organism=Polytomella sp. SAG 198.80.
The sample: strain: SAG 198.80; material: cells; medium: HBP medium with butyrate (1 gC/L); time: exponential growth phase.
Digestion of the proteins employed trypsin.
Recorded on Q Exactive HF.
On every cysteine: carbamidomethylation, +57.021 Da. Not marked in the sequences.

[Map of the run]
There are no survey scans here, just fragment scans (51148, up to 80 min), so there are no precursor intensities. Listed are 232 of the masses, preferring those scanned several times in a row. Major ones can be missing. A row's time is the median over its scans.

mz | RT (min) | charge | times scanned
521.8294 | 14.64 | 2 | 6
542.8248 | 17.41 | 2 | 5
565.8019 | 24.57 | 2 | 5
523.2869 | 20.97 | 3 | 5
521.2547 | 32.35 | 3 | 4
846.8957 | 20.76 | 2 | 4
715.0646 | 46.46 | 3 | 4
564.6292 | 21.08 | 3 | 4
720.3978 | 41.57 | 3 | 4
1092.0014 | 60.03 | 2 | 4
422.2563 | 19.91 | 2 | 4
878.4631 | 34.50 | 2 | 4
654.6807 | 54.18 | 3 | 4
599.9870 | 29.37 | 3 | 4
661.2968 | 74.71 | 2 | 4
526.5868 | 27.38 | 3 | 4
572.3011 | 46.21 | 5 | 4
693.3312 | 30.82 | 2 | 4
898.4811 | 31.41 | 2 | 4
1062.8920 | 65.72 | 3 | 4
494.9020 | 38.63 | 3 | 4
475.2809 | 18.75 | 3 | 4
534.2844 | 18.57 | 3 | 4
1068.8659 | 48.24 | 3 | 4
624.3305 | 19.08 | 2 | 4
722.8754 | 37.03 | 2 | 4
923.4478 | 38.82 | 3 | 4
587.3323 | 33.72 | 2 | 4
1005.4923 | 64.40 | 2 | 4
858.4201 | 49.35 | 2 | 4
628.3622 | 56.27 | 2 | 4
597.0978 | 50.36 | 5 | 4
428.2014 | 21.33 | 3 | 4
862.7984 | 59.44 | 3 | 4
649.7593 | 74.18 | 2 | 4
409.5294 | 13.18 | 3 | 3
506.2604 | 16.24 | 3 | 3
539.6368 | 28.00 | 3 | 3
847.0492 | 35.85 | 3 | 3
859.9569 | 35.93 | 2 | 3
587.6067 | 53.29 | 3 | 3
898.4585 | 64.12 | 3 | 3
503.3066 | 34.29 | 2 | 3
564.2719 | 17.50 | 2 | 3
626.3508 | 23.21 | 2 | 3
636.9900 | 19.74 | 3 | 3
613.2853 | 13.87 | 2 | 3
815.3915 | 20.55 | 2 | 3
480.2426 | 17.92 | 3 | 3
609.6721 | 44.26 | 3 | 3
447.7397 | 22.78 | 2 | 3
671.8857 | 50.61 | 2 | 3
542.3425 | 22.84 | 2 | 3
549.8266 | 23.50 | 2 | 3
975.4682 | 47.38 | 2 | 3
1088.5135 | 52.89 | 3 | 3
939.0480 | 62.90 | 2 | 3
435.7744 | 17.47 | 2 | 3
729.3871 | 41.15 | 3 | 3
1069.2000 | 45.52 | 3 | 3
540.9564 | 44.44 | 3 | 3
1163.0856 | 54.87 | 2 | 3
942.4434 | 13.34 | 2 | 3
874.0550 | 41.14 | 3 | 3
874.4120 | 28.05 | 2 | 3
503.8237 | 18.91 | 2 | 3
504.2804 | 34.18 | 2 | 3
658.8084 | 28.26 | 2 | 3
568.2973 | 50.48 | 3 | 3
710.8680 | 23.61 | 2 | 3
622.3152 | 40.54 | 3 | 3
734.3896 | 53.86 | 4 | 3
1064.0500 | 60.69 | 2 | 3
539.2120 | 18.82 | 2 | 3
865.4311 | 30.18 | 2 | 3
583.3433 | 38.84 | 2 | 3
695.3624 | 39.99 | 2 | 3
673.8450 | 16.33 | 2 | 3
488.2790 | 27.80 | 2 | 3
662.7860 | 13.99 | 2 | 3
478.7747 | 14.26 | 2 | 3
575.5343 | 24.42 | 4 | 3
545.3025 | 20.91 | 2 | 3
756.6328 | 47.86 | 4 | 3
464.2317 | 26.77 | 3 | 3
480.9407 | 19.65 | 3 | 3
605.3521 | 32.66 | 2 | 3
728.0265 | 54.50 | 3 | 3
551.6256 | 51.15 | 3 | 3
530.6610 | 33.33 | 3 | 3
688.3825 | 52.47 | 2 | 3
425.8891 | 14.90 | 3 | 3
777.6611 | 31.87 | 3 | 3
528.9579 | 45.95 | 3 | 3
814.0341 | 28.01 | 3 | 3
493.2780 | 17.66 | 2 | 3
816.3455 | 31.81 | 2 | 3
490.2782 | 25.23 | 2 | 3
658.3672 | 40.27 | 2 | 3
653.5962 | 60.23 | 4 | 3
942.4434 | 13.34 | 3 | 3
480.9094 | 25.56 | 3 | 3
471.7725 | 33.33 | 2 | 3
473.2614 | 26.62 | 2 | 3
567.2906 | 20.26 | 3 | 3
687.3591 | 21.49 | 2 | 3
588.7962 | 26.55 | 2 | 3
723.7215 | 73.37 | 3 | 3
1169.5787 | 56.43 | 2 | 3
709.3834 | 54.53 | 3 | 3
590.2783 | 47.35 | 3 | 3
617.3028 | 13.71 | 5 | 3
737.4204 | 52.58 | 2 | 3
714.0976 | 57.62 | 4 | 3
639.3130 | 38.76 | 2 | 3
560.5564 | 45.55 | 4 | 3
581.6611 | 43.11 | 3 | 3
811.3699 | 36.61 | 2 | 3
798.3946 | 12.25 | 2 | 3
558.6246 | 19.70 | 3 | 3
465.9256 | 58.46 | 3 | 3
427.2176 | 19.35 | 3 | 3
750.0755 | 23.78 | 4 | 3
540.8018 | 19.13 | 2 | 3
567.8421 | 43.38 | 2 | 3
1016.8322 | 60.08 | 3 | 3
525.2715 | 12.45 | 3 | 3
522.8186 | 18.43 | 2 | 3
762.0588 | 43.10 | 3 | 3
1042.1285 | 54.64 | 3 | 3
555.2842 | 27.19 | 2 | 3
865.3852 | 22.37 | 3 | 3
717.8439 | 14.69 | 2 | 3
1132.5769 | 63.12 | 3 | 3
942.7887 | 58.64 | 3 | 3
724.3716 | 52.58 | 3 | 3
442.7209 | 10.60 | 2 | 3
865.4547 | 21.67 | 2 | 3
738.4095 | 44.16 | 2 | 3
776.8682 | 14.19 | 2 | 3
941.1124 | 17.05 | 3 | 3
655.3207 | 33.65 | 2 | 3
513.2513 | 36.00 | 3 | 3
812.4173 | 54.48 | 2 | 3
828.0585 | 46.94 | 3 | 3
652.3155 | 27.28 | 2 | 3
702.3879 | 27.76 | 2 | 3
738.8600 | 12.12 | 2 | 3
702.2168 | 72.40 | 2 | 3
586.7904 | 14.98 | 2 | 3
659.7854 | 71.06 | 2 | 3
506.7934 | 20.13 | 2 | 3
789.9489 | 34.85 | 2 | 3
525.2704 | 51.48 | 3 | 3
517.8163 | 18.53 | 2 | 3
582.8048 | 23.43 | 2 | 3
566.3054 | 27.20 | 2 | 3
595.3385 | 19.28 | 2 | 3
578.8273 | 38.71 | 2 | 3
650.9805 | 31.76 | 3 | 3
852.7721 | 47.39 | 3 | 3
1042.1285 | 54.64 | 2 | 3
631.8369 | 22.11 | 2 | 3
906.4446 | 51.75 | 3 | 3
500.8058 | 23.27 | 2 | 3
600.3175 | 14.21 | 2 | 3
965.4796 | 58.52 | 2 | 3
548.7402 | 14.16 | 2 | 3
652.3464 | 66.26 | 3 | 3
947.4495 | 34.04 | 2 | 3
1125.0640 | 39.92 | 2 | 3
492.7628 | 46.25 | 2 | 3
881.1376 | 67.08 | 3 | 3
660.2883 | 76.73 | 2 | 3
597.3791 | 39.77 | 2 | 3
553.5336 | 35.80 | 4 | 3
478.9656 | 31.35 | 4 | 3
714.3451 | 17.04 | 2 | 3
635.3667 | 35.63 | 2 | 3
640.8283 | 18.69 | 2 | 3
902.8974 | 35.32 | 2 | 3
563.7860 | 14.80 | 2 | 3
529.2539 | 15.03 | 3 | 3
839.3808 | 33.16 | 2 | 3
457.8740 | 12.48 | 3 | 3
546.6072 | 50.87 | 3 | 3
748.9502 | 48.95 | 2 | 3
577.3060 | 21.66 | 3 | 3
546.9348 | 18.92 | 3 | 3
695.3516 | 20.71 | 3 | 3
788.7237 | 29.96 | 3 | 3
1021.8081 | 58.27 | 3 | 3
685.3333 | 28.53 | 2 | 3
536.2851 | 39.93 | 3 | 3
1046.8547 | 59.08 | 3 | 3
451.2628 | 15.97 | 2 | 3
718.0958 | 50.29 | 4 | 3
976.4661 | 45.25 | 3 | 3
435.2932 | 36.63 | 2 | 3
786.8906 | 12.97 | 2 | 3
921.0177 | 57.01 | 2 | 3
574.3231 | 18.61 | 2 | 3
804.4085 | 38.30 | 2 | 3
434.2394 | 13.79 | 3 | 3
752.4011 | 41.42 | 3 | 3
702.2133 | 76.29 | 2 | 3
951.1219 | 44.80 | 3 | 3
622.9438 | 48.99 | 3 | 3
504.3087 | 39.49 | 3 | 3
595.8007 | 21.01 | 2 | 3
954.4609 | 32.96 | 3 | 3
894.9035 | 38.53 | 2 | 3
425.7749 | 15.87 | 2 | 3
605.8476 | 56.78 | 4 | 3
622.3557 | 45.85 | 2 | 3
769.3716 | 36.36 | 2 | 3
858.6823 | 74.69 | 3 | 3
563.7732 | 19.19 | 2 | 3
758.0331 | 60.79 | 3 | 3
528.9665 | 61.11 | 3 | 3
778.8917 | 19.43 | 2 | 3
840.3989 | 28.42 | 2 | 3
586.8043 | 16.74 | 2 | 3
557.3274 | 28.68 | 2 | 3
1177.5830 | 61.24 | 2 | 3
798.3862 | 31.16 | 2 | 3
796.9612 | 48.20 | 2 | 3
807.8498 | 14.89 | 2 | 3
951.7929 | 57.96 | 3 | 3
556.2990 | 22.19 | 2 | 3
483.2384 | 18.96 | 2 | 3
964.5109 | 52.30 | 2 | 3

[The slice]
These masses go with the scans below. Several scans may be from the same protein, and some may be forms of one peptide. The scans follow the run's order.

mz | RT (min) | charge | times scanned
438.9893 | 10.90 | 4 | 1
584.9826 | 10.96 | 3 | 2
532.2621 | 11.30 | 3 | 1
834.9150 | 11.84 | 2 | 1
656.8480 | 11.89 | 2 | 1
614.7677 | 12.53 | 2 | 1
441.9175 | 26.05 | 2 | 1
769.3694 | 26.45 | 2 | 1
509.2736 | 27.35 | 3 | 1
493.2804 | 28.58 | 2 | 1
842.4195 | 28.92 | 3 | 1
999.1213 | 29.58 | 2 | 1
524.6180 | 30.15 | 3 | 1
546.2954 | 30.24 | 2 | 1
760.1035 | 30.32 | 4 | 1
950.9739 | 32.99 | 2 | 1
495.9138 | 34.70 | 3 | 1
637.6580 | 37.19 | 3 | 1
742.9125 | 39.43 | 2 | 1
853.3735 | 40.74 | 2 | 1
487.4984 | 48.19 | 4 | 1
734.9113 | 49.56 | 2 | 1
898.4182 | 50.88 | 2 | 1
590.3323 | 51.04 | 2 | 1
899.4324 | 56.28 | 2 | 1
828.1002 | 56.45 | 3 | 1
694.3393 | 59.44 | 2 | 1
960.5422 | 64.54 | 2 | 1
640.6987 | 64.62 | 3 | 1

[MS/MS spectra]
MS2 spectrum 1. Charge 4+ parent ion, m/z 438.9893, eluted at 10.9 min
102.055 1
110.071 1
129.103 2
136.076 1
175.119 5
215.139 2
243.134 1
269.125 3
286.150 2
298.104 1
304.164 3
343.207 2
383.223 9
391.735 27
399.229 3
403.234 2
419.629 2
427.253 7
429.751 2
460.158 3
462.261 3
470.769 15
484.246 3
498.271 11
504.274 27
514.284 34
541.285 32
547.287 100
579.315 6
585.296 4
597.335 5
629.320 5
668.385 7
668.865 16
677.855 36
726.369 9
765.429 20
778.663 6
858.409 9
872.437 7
Top candidate: IERPTESSAPSGRPLR (confidence 99%)
From: Alfin N-terminal domain-containing protein (PPAR00522_LOCUS1895, A0A7S0YAB0, Polytomella parva)
Assignments:
102.06: immonium E
175.12: y1
215.14: a2
243.13: b2
286.15: internal ER
343.21: y6++
383.22: y7-NH3++
391.74: y7++
399.23: b3
427.25: y8++
462.26: y9-NH3++
470.77: y9++
504.27: y14+++
514.28: y10++
547.29: y15+++
597.34: b5
668.39: y6-NH3
677.86: y13++
726.37: b6
765.43: y7-NH3

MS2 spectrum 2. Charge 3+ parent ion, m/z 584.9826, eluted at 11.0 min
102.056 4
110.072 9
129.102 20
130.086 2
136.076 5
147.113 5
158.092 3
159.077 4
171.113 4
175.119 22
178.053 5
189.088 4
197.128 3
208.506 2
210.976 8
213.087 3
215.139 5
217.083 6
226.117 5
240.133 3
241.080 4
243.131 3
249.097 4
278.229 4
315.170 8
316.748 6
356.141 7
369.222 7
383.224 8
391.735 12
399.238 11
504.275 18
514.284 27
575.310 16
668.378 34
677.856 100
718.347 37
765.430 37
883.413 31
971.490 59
Same neutral mass as scan 1, at another charge and at about the same time. Recurring here: that scan's b2, b3, y1, y7++, y10++, y13++ and y14+++.
Top candidate: IERPTESSAPSGRPLR (confidence 90%)
From: Alfin N-terminal domain-containing protein (PPAR00522_LOCUS1895, A0A7S0YAB0, Polytomella parva)
Assignments:
102.06: immonium E
158.09: y1-NH3
159.08: internal SA
175.12: y1
189.09: internal ES-CO
215.14: a2
217.08: internal ES
240.13: b4-NH3++
243.13: b2
383.22: y7-NH3++
391.74: y7++
399.24: b3
504.28: y14+++
514.28: y10++
668.38: y6-NH3
677.86: y13++
765.43: y7-NH3
883.41: b8-NH3
971.49: b9

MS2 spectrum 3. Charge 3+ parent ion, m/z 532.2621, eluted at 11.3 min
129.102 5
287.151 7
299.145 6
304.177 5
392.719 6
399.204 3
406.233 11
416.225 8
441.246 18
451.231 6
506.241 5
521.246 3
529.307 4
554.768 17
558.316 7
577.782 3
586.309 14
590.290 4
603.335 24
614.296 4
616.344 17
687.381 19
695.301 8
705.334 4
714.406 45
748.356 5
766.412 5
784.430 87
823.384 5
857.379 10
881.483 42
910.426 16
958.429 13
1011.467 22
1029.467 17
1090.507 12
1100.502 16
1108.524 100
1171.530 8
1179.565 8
Top candidate: VSGATAPTSKEDFER (confidence 99%)
From: Suppressor of forked domain-containing protein (PPAR00522_LOCUS9007, A0A7S0UYL4, Polytomella parva)
Assignments:
451.23: y3
506.24: y8++
554.77: y9++
590.29: y10++
695.30: y5
748.36: y14++
910.43: y7
1011.47: y8
1090.51: y9-H2O
1108.52: y9
1179.57: y10

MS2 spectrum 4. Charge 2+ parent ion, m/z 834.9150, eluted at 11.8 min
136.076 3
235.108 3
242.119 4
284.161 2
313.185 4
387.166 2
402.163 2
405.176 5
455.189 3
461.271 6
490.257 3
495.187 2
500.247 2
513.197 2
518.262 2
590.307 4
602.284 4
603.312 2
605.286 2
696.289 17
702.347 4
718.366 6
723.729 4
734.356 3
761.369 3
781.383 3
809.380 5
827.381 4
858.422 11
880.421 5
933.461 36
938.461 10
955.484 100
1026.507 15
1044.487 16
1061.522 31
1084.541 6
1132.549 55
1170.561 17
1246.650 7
Top candidate: ALQADSGAPPSANNDIK (confidence 90%)
From: Cilia- and flagella-associated protein 36 (PPAR00522_LOCUS5655, A0A7S0YAG3, Polytomella parva)
Assignments:
313.19: b3
603.31: y5
761.37: y7
858.42: y8
938.46: y9-NH3
955.48: y9
1026.51: y10
1170.56: y12

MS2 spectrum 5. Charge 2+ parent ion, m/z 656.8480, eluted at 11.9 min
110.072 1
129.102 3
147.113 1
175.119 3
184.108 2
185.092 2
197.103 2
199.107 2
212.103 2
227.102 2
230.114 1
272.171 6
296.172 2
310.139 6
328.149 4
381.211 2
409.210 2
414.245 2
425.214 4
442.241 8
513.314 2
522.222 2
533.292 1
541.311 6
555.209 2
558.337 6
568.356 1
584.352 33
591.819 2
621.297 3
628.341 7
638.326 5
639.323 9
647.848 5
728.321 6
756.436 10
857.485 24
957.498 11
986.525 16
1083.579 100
Top candidate: QTPETVPGQVTR (confidence 90%)
From: Uncharacterized protein (PPAR00522_LOCUS13521, A0A7S0V225, Polytomella parva)
Assignments:
175.12: y1
199.11: internal TP
212.10: b2-H2O
227.10: internal PE
230.11: b2
310.14: b3-NH3
328.15: internal TPE
533.29: y10-H2O++
756.44: y7
857.49: y8
986.53: y9
1083.58: y10

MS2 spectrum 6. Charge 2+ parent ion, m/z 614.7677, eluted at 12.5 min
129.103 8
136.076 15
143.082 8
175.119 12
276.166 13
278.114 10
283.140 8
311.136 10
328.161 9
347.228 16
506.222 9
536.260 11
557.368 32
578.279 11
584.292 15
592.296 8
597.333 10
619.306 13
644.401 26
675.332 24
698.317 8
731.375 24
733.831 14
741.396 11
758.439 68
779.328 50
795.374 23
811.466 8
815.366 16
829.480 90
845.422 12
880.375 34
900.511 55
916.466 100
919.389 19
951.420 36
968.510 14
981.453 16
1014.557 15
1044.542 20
Top candidate: YNATCLDDTR (confidence 99%)
From: CAF17 C-terminal domain-containing protein (PPAR00522_LOCUS13783, A0A7S0V6Q6, Polytomella parva)
Assignments:
136.08: immonium Y
175.12: y1
276.17: y2
278.11: b2
506.22: y4
619.31: y5
779.33: y6
880.38: y7
951.42: y8

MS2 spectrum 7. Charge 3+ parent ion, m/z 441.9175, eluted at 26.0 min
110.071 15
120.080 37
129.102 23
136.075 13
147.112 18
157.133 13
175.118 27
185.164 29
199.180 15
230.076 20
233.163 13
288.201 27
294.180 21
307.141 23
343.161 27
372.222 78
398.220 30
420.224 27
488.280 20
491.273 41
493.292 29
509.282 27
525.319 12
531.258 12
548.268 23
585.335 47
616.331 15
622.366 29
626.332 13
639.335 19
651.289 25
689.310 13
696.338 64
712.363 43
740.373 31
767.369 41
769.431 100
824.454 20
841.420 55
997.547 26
Top candidate: VLNDIFIHPQK (confidence 99%)
From: CAF17 C-terminal domain-containing protein (PPAR00522_LOCUS13783, A0A7S0V6Q6, Polytomella parva)
Assignments:
110.07: immonium H
120.08: immonium F
129.10: y1-H2O
147.11: y1
185.16: a2
343.16: internal LND
372.22: y3
398.22: internal FIH
491.27: y4-H2O
509.28: y4
622.37: y5
769.43: y6
997.55: y8

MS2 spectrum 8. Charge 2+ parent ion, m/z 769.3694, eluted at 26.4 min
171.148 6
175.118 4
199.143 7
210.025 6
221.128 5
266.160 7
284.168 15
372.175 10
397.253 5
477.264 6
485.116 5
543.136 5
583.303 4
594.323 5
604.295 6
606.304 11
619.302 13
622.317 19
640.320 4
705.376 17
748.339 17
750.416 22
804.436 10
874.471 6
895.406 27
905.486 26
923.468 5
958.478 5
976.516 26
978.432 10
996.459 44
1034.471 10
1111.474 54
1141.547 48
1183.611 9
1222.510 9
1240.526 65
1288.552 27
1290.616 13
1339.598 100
Top candidate: VVVEDTFESVEER (confidence 99%)
From: Uncharacterized protein (PPAR00522_LOCUS12672, A0A7S0V0C3, Polytomella parva)
Assignments:
171.15: a2
175.12: y1
199.14: b2
619.30: y5
748.34: y6
895.41: y7
996.46: y8
1222.51: y10-H2O
1240.53: y10
1339.60: y11

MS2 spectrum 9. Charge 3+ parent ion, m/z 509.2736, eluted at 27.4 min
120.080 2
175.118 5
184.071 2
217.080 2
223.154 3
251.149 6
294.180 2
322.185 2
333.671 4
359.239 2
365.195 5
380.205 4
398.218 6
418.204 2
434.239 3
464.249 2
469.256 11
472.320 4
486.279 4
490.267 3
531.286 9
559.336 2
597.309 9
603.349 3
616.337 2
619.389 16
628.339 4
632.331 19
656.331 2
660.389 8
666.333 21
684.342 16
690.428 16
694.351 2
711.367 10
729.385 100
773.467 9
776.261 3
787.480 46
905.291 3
Top candidate: HLFAQSIPTLQDR (confidence 99%)
From: Eukaryotic translation initiation factor 3 subunit L (PPAR00522_LOCUS1055, A0A7S0Y9T6, Polytomella parva)
Assignments:
120.08: immonium F
175.12: y1
223.15: a2
251.15: b2
333.67: b6-H2O++
365.20: y6++
380.21: b3-H2O
398.22: b3
418.20: y3
469.26: b4
531.29: y4
597.31: b5
632.33: y5
666.33: b6-H2O
684.34: b6
711.37: y6-H2O
729.39: y6
Likely also present: NNPAFIALR, 2+, precursor 508.29. Ions: y3 359.24, y4 472.32, y5 619.39, y6 690.43, y7 787.48

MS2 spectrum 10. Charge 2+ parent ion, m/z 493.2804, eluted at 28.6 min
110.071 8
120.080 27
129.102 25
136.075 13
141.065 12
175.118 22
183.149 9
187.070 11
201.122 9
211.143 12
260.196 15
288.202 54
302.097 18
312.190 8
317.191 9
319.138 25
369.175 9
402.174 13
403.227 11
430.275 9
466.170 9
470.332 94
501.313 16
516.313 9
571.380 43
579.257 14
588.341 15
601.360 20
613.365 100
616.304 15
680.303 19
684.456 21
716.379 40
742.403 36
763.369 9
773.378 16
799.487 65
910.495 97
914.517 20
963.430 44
Top candidate: ADDLTPLLK (confidence 99%)
From: Alfin N-terminal domain-containing protein (PPAR00522_LOCUS1895, A0A7S0YAB0, Polytomella parva)
Assignments:
129.10: y1-H2O
187.07: b2
260.20: y2
302.10: b3
312.19: internal LTP
470.33: y4
571.38: y5
684.46: y6
799.49: y7
914.52: y8

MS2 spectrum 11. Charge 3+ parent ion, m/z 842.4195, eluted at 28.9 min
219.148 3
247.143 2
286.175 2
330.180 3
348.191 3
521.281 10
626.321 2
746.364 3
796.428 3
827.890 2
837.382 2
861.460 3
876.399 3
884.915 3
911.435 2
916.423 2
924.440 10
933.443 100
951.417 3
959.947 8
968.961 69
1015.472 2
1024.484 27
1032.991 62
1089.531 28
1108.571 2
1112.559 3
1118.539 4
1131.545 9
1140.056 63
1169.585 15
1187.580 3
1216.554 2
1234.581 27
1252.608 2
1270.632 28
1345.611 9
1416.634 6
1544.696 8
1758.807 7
Top candidate: FVTLQAPNYTRPSVNSNDQAFR (confidence 99%)
From: Eukaryotic translation initiation factor 3 subunit L (PPAR00522_LOCUS1055, A0A7S0Y9T6, Polytomella parva)
Assignments:
219.15: a2
247.14: b2
330.18: b3-H2O
348.19: b3
521.28: y4
746.36: y13++
827.89: y14++
837.38: y7
876.40: y15-NH3++
884.92: y15++
924.44: y16-H2O++
933.44: y16++
951.42: y8
968.96: y17++
1024.48: y18-NH3++
1032.99: y18++
1089.53: y19++
1118.54: b10-NH3
1131.55: y20-NH3++
1140.06: y20++
1216.55: y11-H2O
1234.58: y11

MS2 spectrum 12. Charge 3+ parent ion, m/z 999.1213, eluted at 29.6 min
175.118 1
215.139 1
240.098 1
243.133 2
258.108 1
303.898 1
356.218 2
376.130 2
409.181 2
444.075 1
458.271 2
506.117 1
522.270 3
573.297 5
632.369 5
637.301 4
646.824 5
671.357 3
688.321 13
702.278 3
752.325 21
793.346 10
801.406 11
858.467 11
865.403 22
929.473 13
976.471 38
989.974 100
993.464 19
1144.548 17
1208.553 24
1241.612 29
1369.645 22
Top candidate: ELLLSGHYQEAQEQCSQQIDDLM[+15.9949]SR selected as M+1 (confidence 80%); ELLLSGHYQEAQ[+0.9840]EQCSQQIDDLM[+15.9949]SR (confidence 5%)
The extra dalton could be deamidation or an isotope peak.
From: Uncharacterized protein (PPAR00522_LOCUS5921, A0A7S0YCV1, Polytomella parva)
Assignments, taking the likeliest candidate:
175.12: y1
215.14: a2
243.13: b2
356.22: b3
376.13: internal QCS
409.18: y3
458.27: y4-CH4SO
522.27: y4
573.30: y5-CH4SO
637.30: y5
688.32: y6-CH4SO
752.33: y6
801.41: y7-CH4SO
865.40: y7
993.46: y8
1144.55: y10-CH4SO
1208.55: y10
1241.61: b11

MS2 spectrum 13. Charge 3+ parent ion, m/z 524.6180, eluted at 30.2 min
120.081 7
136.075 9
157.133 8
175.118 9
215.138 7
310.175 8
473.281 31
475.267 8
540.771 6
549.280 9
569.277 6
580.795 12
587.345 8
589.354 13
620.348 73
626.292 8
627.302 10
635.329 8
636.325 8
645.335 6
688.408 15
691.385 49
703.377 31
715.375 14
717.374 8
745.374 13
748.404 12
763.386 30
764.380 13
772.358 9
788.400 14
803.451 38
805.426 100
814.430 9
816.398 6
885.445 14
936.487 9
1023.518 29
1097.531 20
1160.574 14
Top candidate: ALVQHSEFASILEK (confidence 90%)
From: Uncharacterized protein (PPAR00522_LOCUS17732, A0A7S0VF92, Polytomella parva)
Assignments:
120.08: immonium F
157.13: a2
580.80: y10++
936.49: y8
1023.52: y9
1160.57: y10

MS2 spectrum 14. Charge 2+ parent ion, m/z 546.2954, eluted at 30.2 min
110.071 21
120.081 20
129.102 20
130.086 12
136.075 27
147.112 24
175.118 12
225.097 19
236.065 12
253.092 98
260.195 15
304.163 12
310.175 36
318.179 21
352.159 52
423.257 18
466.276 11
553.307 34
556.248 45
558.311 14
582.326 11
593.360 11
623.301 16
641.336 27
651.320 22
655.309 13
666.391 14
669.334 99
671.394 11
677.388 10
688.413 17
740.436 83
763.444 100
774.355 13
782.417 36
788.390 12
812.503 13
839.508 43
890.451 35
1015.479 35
Top candidate: DHVFGLLYK (confidence 99%)
From: Eukaryotic translation initiation factor 3 subunit L (PPAR00522_LOCUS1055, A0A7S0Y9T6, Polytomella parva)
Assignments:
110.07: immonium H
120.08: immonium F
129.10: y1-H2O
130.09: y1-NH3
136.08: immonium Y
147.11: y1
225.10: a2
253.09: b2
304.16: internal VFG
310.18: y2
318.18: internal FGL
352.16: b3
423.26: y3
556.25: b5
593.36: y5
641.34: a6
651.32: b6-H2O
669.33: b6
740.44: y6
782.42: b7

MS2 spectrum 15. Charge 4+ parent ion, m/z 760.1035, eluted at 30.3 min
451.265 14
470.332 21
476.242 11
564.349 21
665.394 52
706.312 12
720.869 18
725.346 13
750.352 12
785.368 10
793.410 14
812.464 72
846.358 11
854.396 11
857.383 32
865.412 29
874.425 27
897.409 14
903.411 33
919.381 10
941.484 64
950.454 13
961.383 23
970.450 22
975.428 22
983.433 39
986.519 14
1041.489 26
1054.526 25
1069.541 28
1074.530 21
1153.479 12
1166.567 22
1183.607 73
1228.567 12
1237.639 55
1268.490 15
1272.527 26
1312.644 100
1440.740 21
Top candidate: ESLDAAREESSDSGYKENQEFTLYIR (confidence 90%)
From: Uncharacterized protein (PPAR00522_LOCUS5921, A0A7S0YCV1, Polytomella parva)
Assignments:
451.27: y3
564.35: y4
665.39: y5
720.87: y11++
725.35: b7-H2O
793.41: y12-H2O++
812.46: y6
854.40: b8-H2O
865.41: y14-H2O++
874.43: y14++
903.41: y23+++
919.38: b17-NH3++
983.43: b9-H2O
1166.57: y9-NH3
1183.61: y9
1272.53: b12-H2O
1312.64: y10
1440.74: y11

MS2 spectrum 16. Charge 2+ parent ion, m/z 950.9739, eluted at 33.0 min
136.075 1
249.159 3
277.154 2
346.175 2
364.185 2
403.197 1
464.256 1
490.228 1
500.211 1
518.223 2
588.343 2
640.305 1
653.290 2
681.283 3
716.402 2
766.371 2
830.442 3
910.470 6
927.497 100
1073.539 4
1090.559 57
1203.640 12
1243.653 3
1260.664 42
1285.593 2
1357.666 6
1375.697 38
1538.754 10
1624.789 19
Top candidate: LYSYNGLYPNQSNVLR (confidence 90%)
From: Eukaryotic translation initiation factor 3 subunit L (PPAR00522_LOCUS1055, A0A7S0Y9T6, Polytomella parva)
Assignments:
136.08: immonium Y
249.16: a2
277.15: b2
346.18: b3-H2O
364.19: b3
464.26: y8++
588.34: y5
640.31: internal PNQSNV
681.28: b6-NH3
716.40: y6
830.44: y7
910.47: y8-NH3
927.50: y8
1073.54: y9-NH3
1090.56: y9
1203.64: y10
1260.66: y11
1624.79: y14

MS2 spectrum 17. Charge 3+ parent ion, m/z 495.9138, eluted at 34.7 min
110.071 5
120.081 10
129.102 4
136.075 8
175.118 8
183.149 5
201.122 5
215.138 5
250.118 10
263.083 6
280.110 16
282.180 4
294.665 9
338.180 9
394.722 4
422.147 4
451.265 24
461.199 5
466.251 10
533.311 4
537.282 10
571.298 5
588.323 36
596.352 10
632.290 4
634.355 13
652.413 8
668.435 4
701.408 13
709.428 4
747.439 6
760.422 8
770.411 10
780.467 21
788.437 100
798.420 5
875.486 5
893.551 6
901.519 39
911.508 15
Top candidate: CFNYISLHIYR (confidence 99%)
From: Eukaryotic translation initiation factor 3 subunit L (PPAR00522_LOCUS1055, A0A7S0Y9T6, Polytomella parva)
Assignments:
110.07: immonium H
120.08: immonium F
136.08: immonium Y
175.12: y1
201.12: internal IS
280.11: a2
294.67: y4++
338.18: y2
394.72: y6++
422.15: b3
451.27: y3
571.30: y4-NH3
588.32: y4
701.41: y5
788.44: y6
901.52: y7

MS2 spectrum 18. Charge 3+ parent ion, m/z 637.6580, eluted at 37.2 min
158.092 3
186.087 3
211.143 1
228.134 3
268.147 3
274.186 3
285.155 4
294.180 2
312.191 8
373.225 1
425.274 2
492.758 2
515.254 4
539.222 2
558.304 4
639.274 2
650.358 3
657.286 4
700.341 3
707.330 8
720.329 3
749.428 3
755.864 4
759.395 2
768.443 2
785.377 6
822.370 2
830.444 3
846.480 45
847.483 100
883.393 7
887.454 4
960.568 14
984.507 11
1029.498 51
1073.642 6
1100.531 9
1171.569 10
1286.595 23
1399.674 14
Top candidate: not identified

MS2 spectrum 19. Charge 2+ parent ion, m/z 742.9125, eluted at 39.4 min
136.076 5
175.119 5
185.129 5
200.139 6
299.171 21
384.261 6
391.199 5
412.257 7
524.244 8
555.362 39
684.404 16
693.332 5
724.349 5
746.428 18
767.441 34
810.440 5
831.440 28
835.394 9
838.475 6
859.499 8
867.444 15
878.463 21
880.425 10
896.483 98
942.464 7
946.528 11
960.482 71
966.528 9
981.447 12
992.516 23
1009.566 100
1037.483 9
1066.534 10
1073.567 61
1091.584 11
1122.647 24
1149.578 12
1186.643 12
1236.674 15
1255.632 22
Top candidate: LANLLEM[+15.9949]EPAVLR (confidence 99%)
From: Eukaryotic translation initiation factor 3 subunit L (PPAR00522_LOCUS1055, A0A7S0Y9T6, Polytomella parva)
Assignments:
175.12: y1
185.13: b2
299.17: b3
384.26: a4
412.26: b4
555.36: y5
684.40: y6
767.44: y7-CH4SO
831.44: y7
896.48: y8-CH4SO
942.46: y8-H2O
960.48: y8
1009.57: y9-CH4SO
1073.57: y9
1122.65: y10-CH4SO
1186.64: y10

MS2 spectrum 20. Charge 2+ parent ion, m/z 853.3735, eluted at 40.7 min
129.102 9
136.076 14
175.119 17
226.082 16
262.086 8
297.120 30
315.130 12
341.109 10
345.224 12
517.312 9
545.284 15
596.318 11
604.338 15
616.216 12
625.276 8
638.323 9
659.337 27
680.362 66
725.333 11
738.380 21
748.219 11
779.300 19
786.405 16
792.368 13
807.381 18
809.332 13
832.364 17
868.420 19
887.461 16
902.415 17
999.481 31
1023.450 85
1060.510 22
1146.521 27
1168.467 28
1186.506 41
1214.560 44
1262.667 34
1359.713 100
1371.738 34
Top candidate: TCETFEAEWYELK (confidence 90%)
From: Uncharacterized protein (PPAR00522_LOCUS13521, A0A7S0V225, Polytomella parva)
Assignments:
129.10: y1-H2O
136.08: immonium Y
262.09: b2
738.38: y5
1214.56: y9

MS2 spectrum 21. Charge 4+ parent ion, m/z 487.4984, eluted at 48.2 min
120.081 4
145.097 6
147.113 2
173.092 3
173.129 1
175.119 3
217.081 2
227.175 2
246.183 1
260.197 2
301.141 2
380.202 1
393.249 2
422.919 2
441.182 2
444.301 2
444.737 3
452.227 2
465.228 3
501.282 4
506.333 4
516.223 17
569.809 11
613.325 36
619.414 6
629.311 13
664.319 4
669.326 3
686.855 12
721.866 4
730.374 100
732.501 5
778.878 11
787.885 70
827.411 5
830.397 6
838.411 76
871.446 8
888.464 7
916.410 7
Top candidate: TAVTDSFSHLWEELRR (confidence 99%)
From: DUF1664 domain-containing protein (PPAR00522_LOCUS17073, A0A7S0YRK8, Polytomella parva)
Assignments:
120.08: immonium F
145.10: a2
173.09: b2
175.12: y1
217.08: internal TD
380.20: y8+++
444.30: y3
444.74: y6++
501.28: y7++
569.81: y8++
613.33: y9++
686.86: y10++
721.87: y11-NH3++
730.37: y11++
778.88: y12-H2O++
787.89: y12++
838.41: y13++
871.45: y6-NH3
888.46: y6

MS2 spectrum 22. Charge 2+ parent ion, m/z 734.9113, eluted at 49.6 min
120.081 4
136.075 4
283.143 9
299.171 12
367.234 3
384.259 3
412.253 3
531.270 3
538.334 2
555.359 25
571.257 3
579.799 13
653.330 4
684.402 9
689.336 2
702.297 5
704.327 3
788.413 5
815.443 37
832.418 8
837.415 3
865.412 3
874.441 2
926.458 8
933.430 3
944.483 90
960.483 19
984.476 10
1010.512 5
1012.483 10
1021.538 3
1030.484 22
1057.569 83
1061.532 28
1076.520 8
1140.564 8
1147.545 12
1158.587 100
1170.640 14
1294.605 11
Against scan 19, this peptide measures about 16.00 Da lighter. Shared peaks include scan 19's b3, b4, y5 and y6. Shifted by that mass: that scan's y7 to 815.44, y8 to 944.48, y9 to 1057.57.
Top candidate: LANLLEMEPAVLR (confidence 99%)
From: Eukaryotic translation initiation factor 3 subunit L (PPAR00522_LOCUS1055, A0A7S0Y9T6, Polytomella parva)
Assignments:
299.17: b3
384.26: a4
412.25: b4
538.33: y5-NH3
555.36: y5
684.40: y6
815.44: y7
944.48: y8
1057.57: y9

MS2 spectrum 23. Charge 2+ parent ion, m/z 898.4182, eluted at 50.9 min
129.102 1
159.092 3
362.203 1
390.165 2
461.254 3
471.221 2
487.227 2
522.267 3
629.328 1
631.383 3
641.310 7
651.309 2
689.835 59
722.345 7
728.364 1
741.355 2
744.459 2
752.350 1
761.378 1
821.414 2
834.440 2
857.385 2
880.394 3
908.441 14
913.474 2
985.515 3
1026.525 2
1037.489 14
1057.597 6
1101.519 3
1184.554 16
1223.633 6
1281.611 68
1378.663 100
Top candidate: GSSWPPFESVAEFAER (confidence 99%)
From: Eukaryotic translation initiation factor 3 subunit L (PPAR00522_LOCUS1055, A0A7S0Y9T6, Polytomella parva)
Assignments:
159.09: immonium W
471.22: internal PPFE
522.27: y4
641.31: y11++
651.31: y5
689.84: y12++
722.35: y6
821.41: y7
908.44: y8
1037.49: y9
1184.55: y10
1281.61: y11
1378.66: y12

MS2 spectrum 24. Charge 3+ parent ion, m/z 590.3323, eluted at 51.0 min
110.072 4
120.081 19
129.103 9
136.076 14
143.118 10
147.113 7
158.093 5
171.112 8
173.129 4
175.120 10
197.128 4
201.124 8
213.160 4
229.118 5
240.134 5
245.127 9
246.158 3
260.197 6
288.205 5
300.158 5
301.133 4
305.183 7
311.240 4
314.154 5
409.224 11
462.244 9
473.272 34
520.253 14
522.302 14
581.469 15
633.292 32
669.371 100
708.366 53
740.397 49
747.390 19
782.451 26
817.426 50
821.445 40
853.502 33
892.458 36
Top candidate: HYALLALAVALCPASAK (confidence 99%)
From: Eukaryotic translation initiation factor 3 subunit L (PPAR00522_LOCUS1055, A0A7S0Y9T6, Polytomella parva)
Assignments:
110.07: immonium H
129.10: y1-H2O
136.08: immonium Y
143.12: internal AV-CO
147.11: y1
171.11: internal AV
201.12: y2-NH3
301.13: b2
305.18: y3
473.27: y5
633.29: y6
669.37: b6
782.45: b7
817.43: y8
853.50: b8

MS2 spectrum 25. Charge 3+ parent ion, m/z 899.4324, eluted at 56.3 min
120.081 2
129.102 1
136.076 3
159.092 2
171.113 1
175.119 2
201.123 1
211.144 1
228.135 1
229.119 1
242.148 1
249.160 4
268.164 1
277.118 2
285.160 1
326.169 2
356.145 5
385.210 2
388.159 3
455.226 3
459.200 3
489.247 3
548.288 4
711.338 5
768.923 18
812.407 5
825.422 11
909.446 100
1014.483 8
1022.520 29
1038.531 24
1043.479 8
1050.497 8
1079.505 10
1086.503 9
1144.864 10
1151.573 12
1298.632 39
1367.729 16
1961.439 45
Top candidate: MQQAPLGVSEPEEFELPTYLMER selected as M+2 (confidence 99%)
From: Uncharacterized protein (PPAR00522_LOCUS5921, A0A7S0YCV1, Polytomella parva)
Assignments:
120.08: immonium F
136.08: immonium Y
171.11: internal LG
175.12: y1
211.14: internal PL
268.16: internal PLG
277.12: internal EF
356.15: internal EPE
388.16: b3
455.23: y7++
459.20: b4
548.29: y4
711.34: y5
812.41: y6
825.42: b8
909.45: y7
1022.52: y8
1151.57: y9
1298.63: y10

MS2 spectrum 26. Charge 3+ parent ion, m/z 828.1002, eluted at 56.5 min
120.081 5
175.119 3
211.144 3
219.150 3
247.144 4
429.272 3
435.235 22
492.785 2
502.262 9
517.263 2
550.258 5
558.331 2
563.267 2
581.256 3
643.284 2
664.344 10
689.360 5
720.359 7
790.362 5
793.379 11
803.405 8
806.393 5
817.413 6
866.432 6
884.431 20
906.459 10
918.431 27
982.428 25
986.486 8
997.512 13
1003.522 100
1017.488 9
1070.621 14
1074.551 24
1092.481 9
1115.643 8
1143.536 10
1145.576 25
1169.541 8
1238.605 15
Top candidate: LGVAEGDLEIPSGVAAPLEFNLDR (confidence 90%)
From: CAF17 C-terminal domain-containing protein (PPAR00522_LOCUS13783, A0A7S0V6Q6, Polytomella parva)
Assignments:
120.08: immonium F
175.12: y1
211.14: internal IP
502.26: y8++
517.26: y4
664.34: y5
793.38: y6
866.43: b9-H2O
884.43: b9
906.46: y7
986.49: y8-NH3
997.51: b10
1003.52: y8
1074.55: y9
1145.58: y10
1238.61: b13

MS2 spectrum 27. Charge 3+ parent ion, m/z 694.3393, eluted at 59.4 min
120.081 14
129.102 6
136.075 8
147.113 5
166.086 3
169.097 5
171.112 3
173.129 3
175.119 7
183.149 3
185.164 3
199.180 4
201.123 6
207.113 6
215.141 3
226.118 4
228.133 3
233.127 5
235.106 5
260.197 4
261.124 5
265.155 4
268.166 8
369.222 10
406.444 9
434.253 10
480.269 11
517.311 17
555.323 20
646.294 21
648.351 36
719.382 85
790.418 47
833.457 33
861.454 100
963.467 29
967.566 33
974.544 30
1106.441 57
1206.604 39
Top candidate: SFQLEDEDAALAAAMAASLR selected as M+1 (confidence 90%)
From: Cilia- and flagella-associated protein 36 (PPAR00522_LOCUS5655, A0A7S0YAG3, Polytomella parva)
Assignments:
120.08: immonium F
173.13: internal SL-CO
175.12: y1
201.12: internal SL
207.11: a2
235.11: b2
517.31: y5
648.35: y6
719.38: y7
790.42: y8
861.45: y9
974.54: y10

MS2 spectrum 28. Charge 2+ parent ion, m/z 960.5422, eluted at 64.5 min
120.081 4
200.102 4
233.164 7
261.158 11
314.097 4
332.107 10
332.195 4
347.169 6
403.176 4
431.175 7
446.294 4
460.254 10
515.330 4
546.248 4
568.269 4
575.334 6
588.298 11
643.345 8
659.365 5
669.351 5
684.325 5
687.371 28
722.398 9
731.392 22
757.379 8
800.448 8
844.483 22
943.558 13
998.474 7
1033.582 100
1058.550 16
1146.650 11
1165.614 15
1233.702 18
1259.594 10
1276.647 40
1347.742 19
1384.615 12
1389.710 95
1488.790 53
Top candidate: LFAQINSLPTLFEVISK (confidence 99%)
From: Alfin N-terminal domain-containing protein (PPAR00522_LOCUS1895, A0A7S0YAB0, Polytomella parva)
Assignments:
120.08: immonium F
233.16: a2
261.16: b2
332.20: b3
347.17: internal FAQ
446.29: y4
460.25: b4
575.33: y5
588.30: internal PTLFE
687.37: b6
722.40: y6
757.38: b7-NH3
1033.58: y9
1233.70: y11
1347.74: y12

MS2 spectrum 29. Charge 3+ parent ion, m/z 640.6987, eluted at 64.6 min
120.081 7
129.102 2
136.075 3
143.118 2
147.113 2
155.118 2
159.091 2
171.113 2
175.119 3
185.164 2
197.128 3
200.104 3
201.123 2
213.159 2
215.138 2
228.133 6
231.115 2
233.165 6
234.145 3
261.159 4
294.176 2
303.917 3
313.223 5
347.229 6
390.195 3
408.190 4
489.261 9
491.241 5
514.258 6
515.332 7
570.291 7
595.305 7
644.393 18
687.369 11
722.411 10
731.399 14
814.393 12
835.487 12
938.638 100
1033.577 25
Top candidate: LFAQINSLPTLFEVISK (confidence 90%)
From: Alfin N-terminal domain-containing protein (PPAR00522_LOCUS1895, A0A7S0YAB0, Polytomella parva)
Assignments:
120.08: immonium F
129.10: y1-H2O
147.11: y1
215.14: y4-NH3++
233.17: a2
234.15: y2
261.16: b2
347.23: y3
687.37: internal PTLFEV
722.41: y6
835.49: y7

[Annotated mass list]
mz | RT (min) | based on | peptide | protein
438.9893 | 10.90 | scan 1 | IERPTESSAPSGRPLR | Alfin N-terminal domain-containing protein (A0A7S0YAB0)
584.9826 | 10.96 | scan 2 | IERPTESSAPSGRPLR | Alfin N-terminal domain-containing protein (A0A7S0YAB0)
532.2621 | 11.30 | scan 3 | VSGATAPTSKEDFER | Suppressor of forked domain-containing protein (A0A7S0UYL4)
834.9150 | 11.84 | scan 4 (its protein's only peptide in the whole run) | ALQADSGAPPSANNDIK | Cilia- and flagella-associated protein 36 (A0A7S0YAG3) (rests on one peptide)
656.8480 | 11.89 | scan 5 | QTPETVPGQVTR | Uncharacterized protein (A0A7S0V225)
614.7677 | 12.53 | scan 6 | YNATCLDDTR | CAF17 C-terminal domain-containing protein (A0A7S0V6Q6)
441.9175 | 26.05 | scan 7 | VLNDIFIHPQK | CAF17 C-terminal domain-containing protein (A0A7S0V6Q6)
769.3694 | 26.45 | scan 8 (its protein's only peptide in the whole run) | VVVEDTFESVEER | Uncharacterized protein (A0A7S0V0C3) (rests on one peptide)
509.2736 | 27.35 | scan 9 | HLFAQSIPTLQDR | Eukaryotic translation initiation factor 3 subunit L (A0A7S0Y9T6)
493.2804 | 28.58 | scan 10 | ADDLTPLLK | Alfin N-terminal domain-containing protein (A0A7S0YAB0)
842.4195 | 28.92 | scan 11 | FVTLQAPNYTRPSVNSNDQAFR | Eukaryotic translation initiation factor 3 subunit L (A0A7S0Y9T6)
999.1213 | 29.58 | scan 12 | ELLLSGHYQEAQEQCSQQIDDLM[+15.9949]SR selected as M+1 (uncertain) | Uncharacterized protein (A0A7S0YCV1)
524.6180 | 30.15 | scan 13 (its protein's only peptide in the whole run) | ALVQHSEFASILEK | Uncharacterized protein (A0A7S0VF92) (rests on one peptide)
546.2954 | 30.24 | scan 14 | DHVFGLLYK | Eukaryotic translation initiation factor 3 subunit L (A0A7S0Y9T6)
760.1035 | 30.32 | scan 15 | ESLDAAREESSDSGYKENQEFTLYIR | Uncharacterized protein (A0A7S0YCV1)
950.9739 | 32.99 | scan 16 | LYSYNGLYPNQSNVLR | Eukaryotic translation initiation factor 3 subunit L (A0A7S0Y9T6)
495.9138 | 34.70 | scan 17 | CFNYISLHIYR | Eukaryotic translation initiation factor 3 subunit L (A0A7S0Y9T6)
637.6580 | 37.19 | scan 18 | unknown | -
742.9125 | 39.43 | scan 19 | LANLLEM[+15.9949]EPAVLR | Eukaryotic translation initiation factor 3 subunit L (A0A7S0Y9T6)
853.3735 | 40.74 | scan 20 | TCETFEAEWYELK | Uncharacterized protein (A0A7S0V225)
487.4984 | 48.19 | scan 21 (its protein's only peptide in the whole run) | TAVTDSFSHLWEELRR | DUF1664 domain-containing protein (A0A7S0YRK8) (rests on one peptide)
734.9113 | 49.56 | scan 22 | LANLLEMEPAVLR | Eukaryotic translation initiation factor 3 subunit L (A0A7S0Y9T6)
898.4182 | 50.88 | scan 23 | GSSWPPFESVAEFAER | Eukaryotic translation initiation factor 3 subunit L (A0A7S0Y9T6)
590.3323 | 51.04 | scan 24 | HYALLALAVALCPASAK | Eukaryotic translation initiation factor 3 subunit L (A0A7S0Y9T6)
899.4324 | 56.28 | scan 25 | MQQAPLGVSEPEEFELPTYLMER selected as M+2 | Uncharacterized protein (A0A7S0YCV1)
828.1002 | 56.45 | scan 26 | LGVAEGDLEIPSGVAAPLEFNLDR | CAF17 C-terminal domain-containing protein (A0A7S0V6Q6)
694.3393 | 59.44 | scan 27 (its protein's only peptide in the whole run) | SFQLEDEDAALAAAMAASLR selected as M+1 | Cilia- and flagella-associated protein 36 (A0A7S0YAG3) (rests on one peptide)
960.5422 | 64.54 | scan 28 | LFAQINSLPTLFEVISK | Alfin N-terminal domain-containing protein (A0A7S0YAB0)
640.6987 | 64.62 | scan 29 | LFAQINSLPTLFEVISK | Alfin N-terminal domain-containing protein (A0A7S0YAB0)

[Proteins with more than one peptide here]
- Scans 1, 2, 10, 28 and 29: 3 peptides of Alfin N-terminal domain-containing protein (PPAR00522_LOCUS1895, A0A7S0YAB0, Polytomella parva). These scans cover residues 116-132 and 158-182 of its 237 residues.
- Scans 4 and 27: 2 peptides of Cilia- and flagella-associated protein 36 (PPAR00522_LOCUS5655, A0A7S0YAG3, Polytomella parva). These scans cover residues 195-214 and 254-270 of its 295 residues.
- Scans 5 and 20: 2 peptides of Uncharacterized protein (PPAR00522_LOCUS13521, A0A7S0V225, Polytomella parva). These scans cover residues 60-71 and 92-104 of its 279 residues.
- Scans 6, 7 and 26: 3 peptides of CAF17 C-terminal domain-containing protein (PPAR00522_LOCUS13783, A0A7S0V6Q6, Polytomella parva). These scans cover residues 29-38, 84-94 and 204-227 of its 349 residues.
- Scans 9, 11, 14, 16, 17, 19, 22, 23 and 24: 8 peptides of Eukaryotic translation initiation factor 3 subunit L (PPAR00522_LOCUS1055, A0A7S0Y9T6, Polytomella parva). These scans cover residues 55-79, 85-97, 194-209, 279-289, 309-325, 368-389 and 423-435 of its 519 residues.
- Scans 12, 15 and 25: 3 peptides of Uncharacterized protein (PPAR00522_LOCUS5921, A0A7S0YCV1, Polytomella parva). These scans cover residues 272-322 and 485-507 of its 724 residues.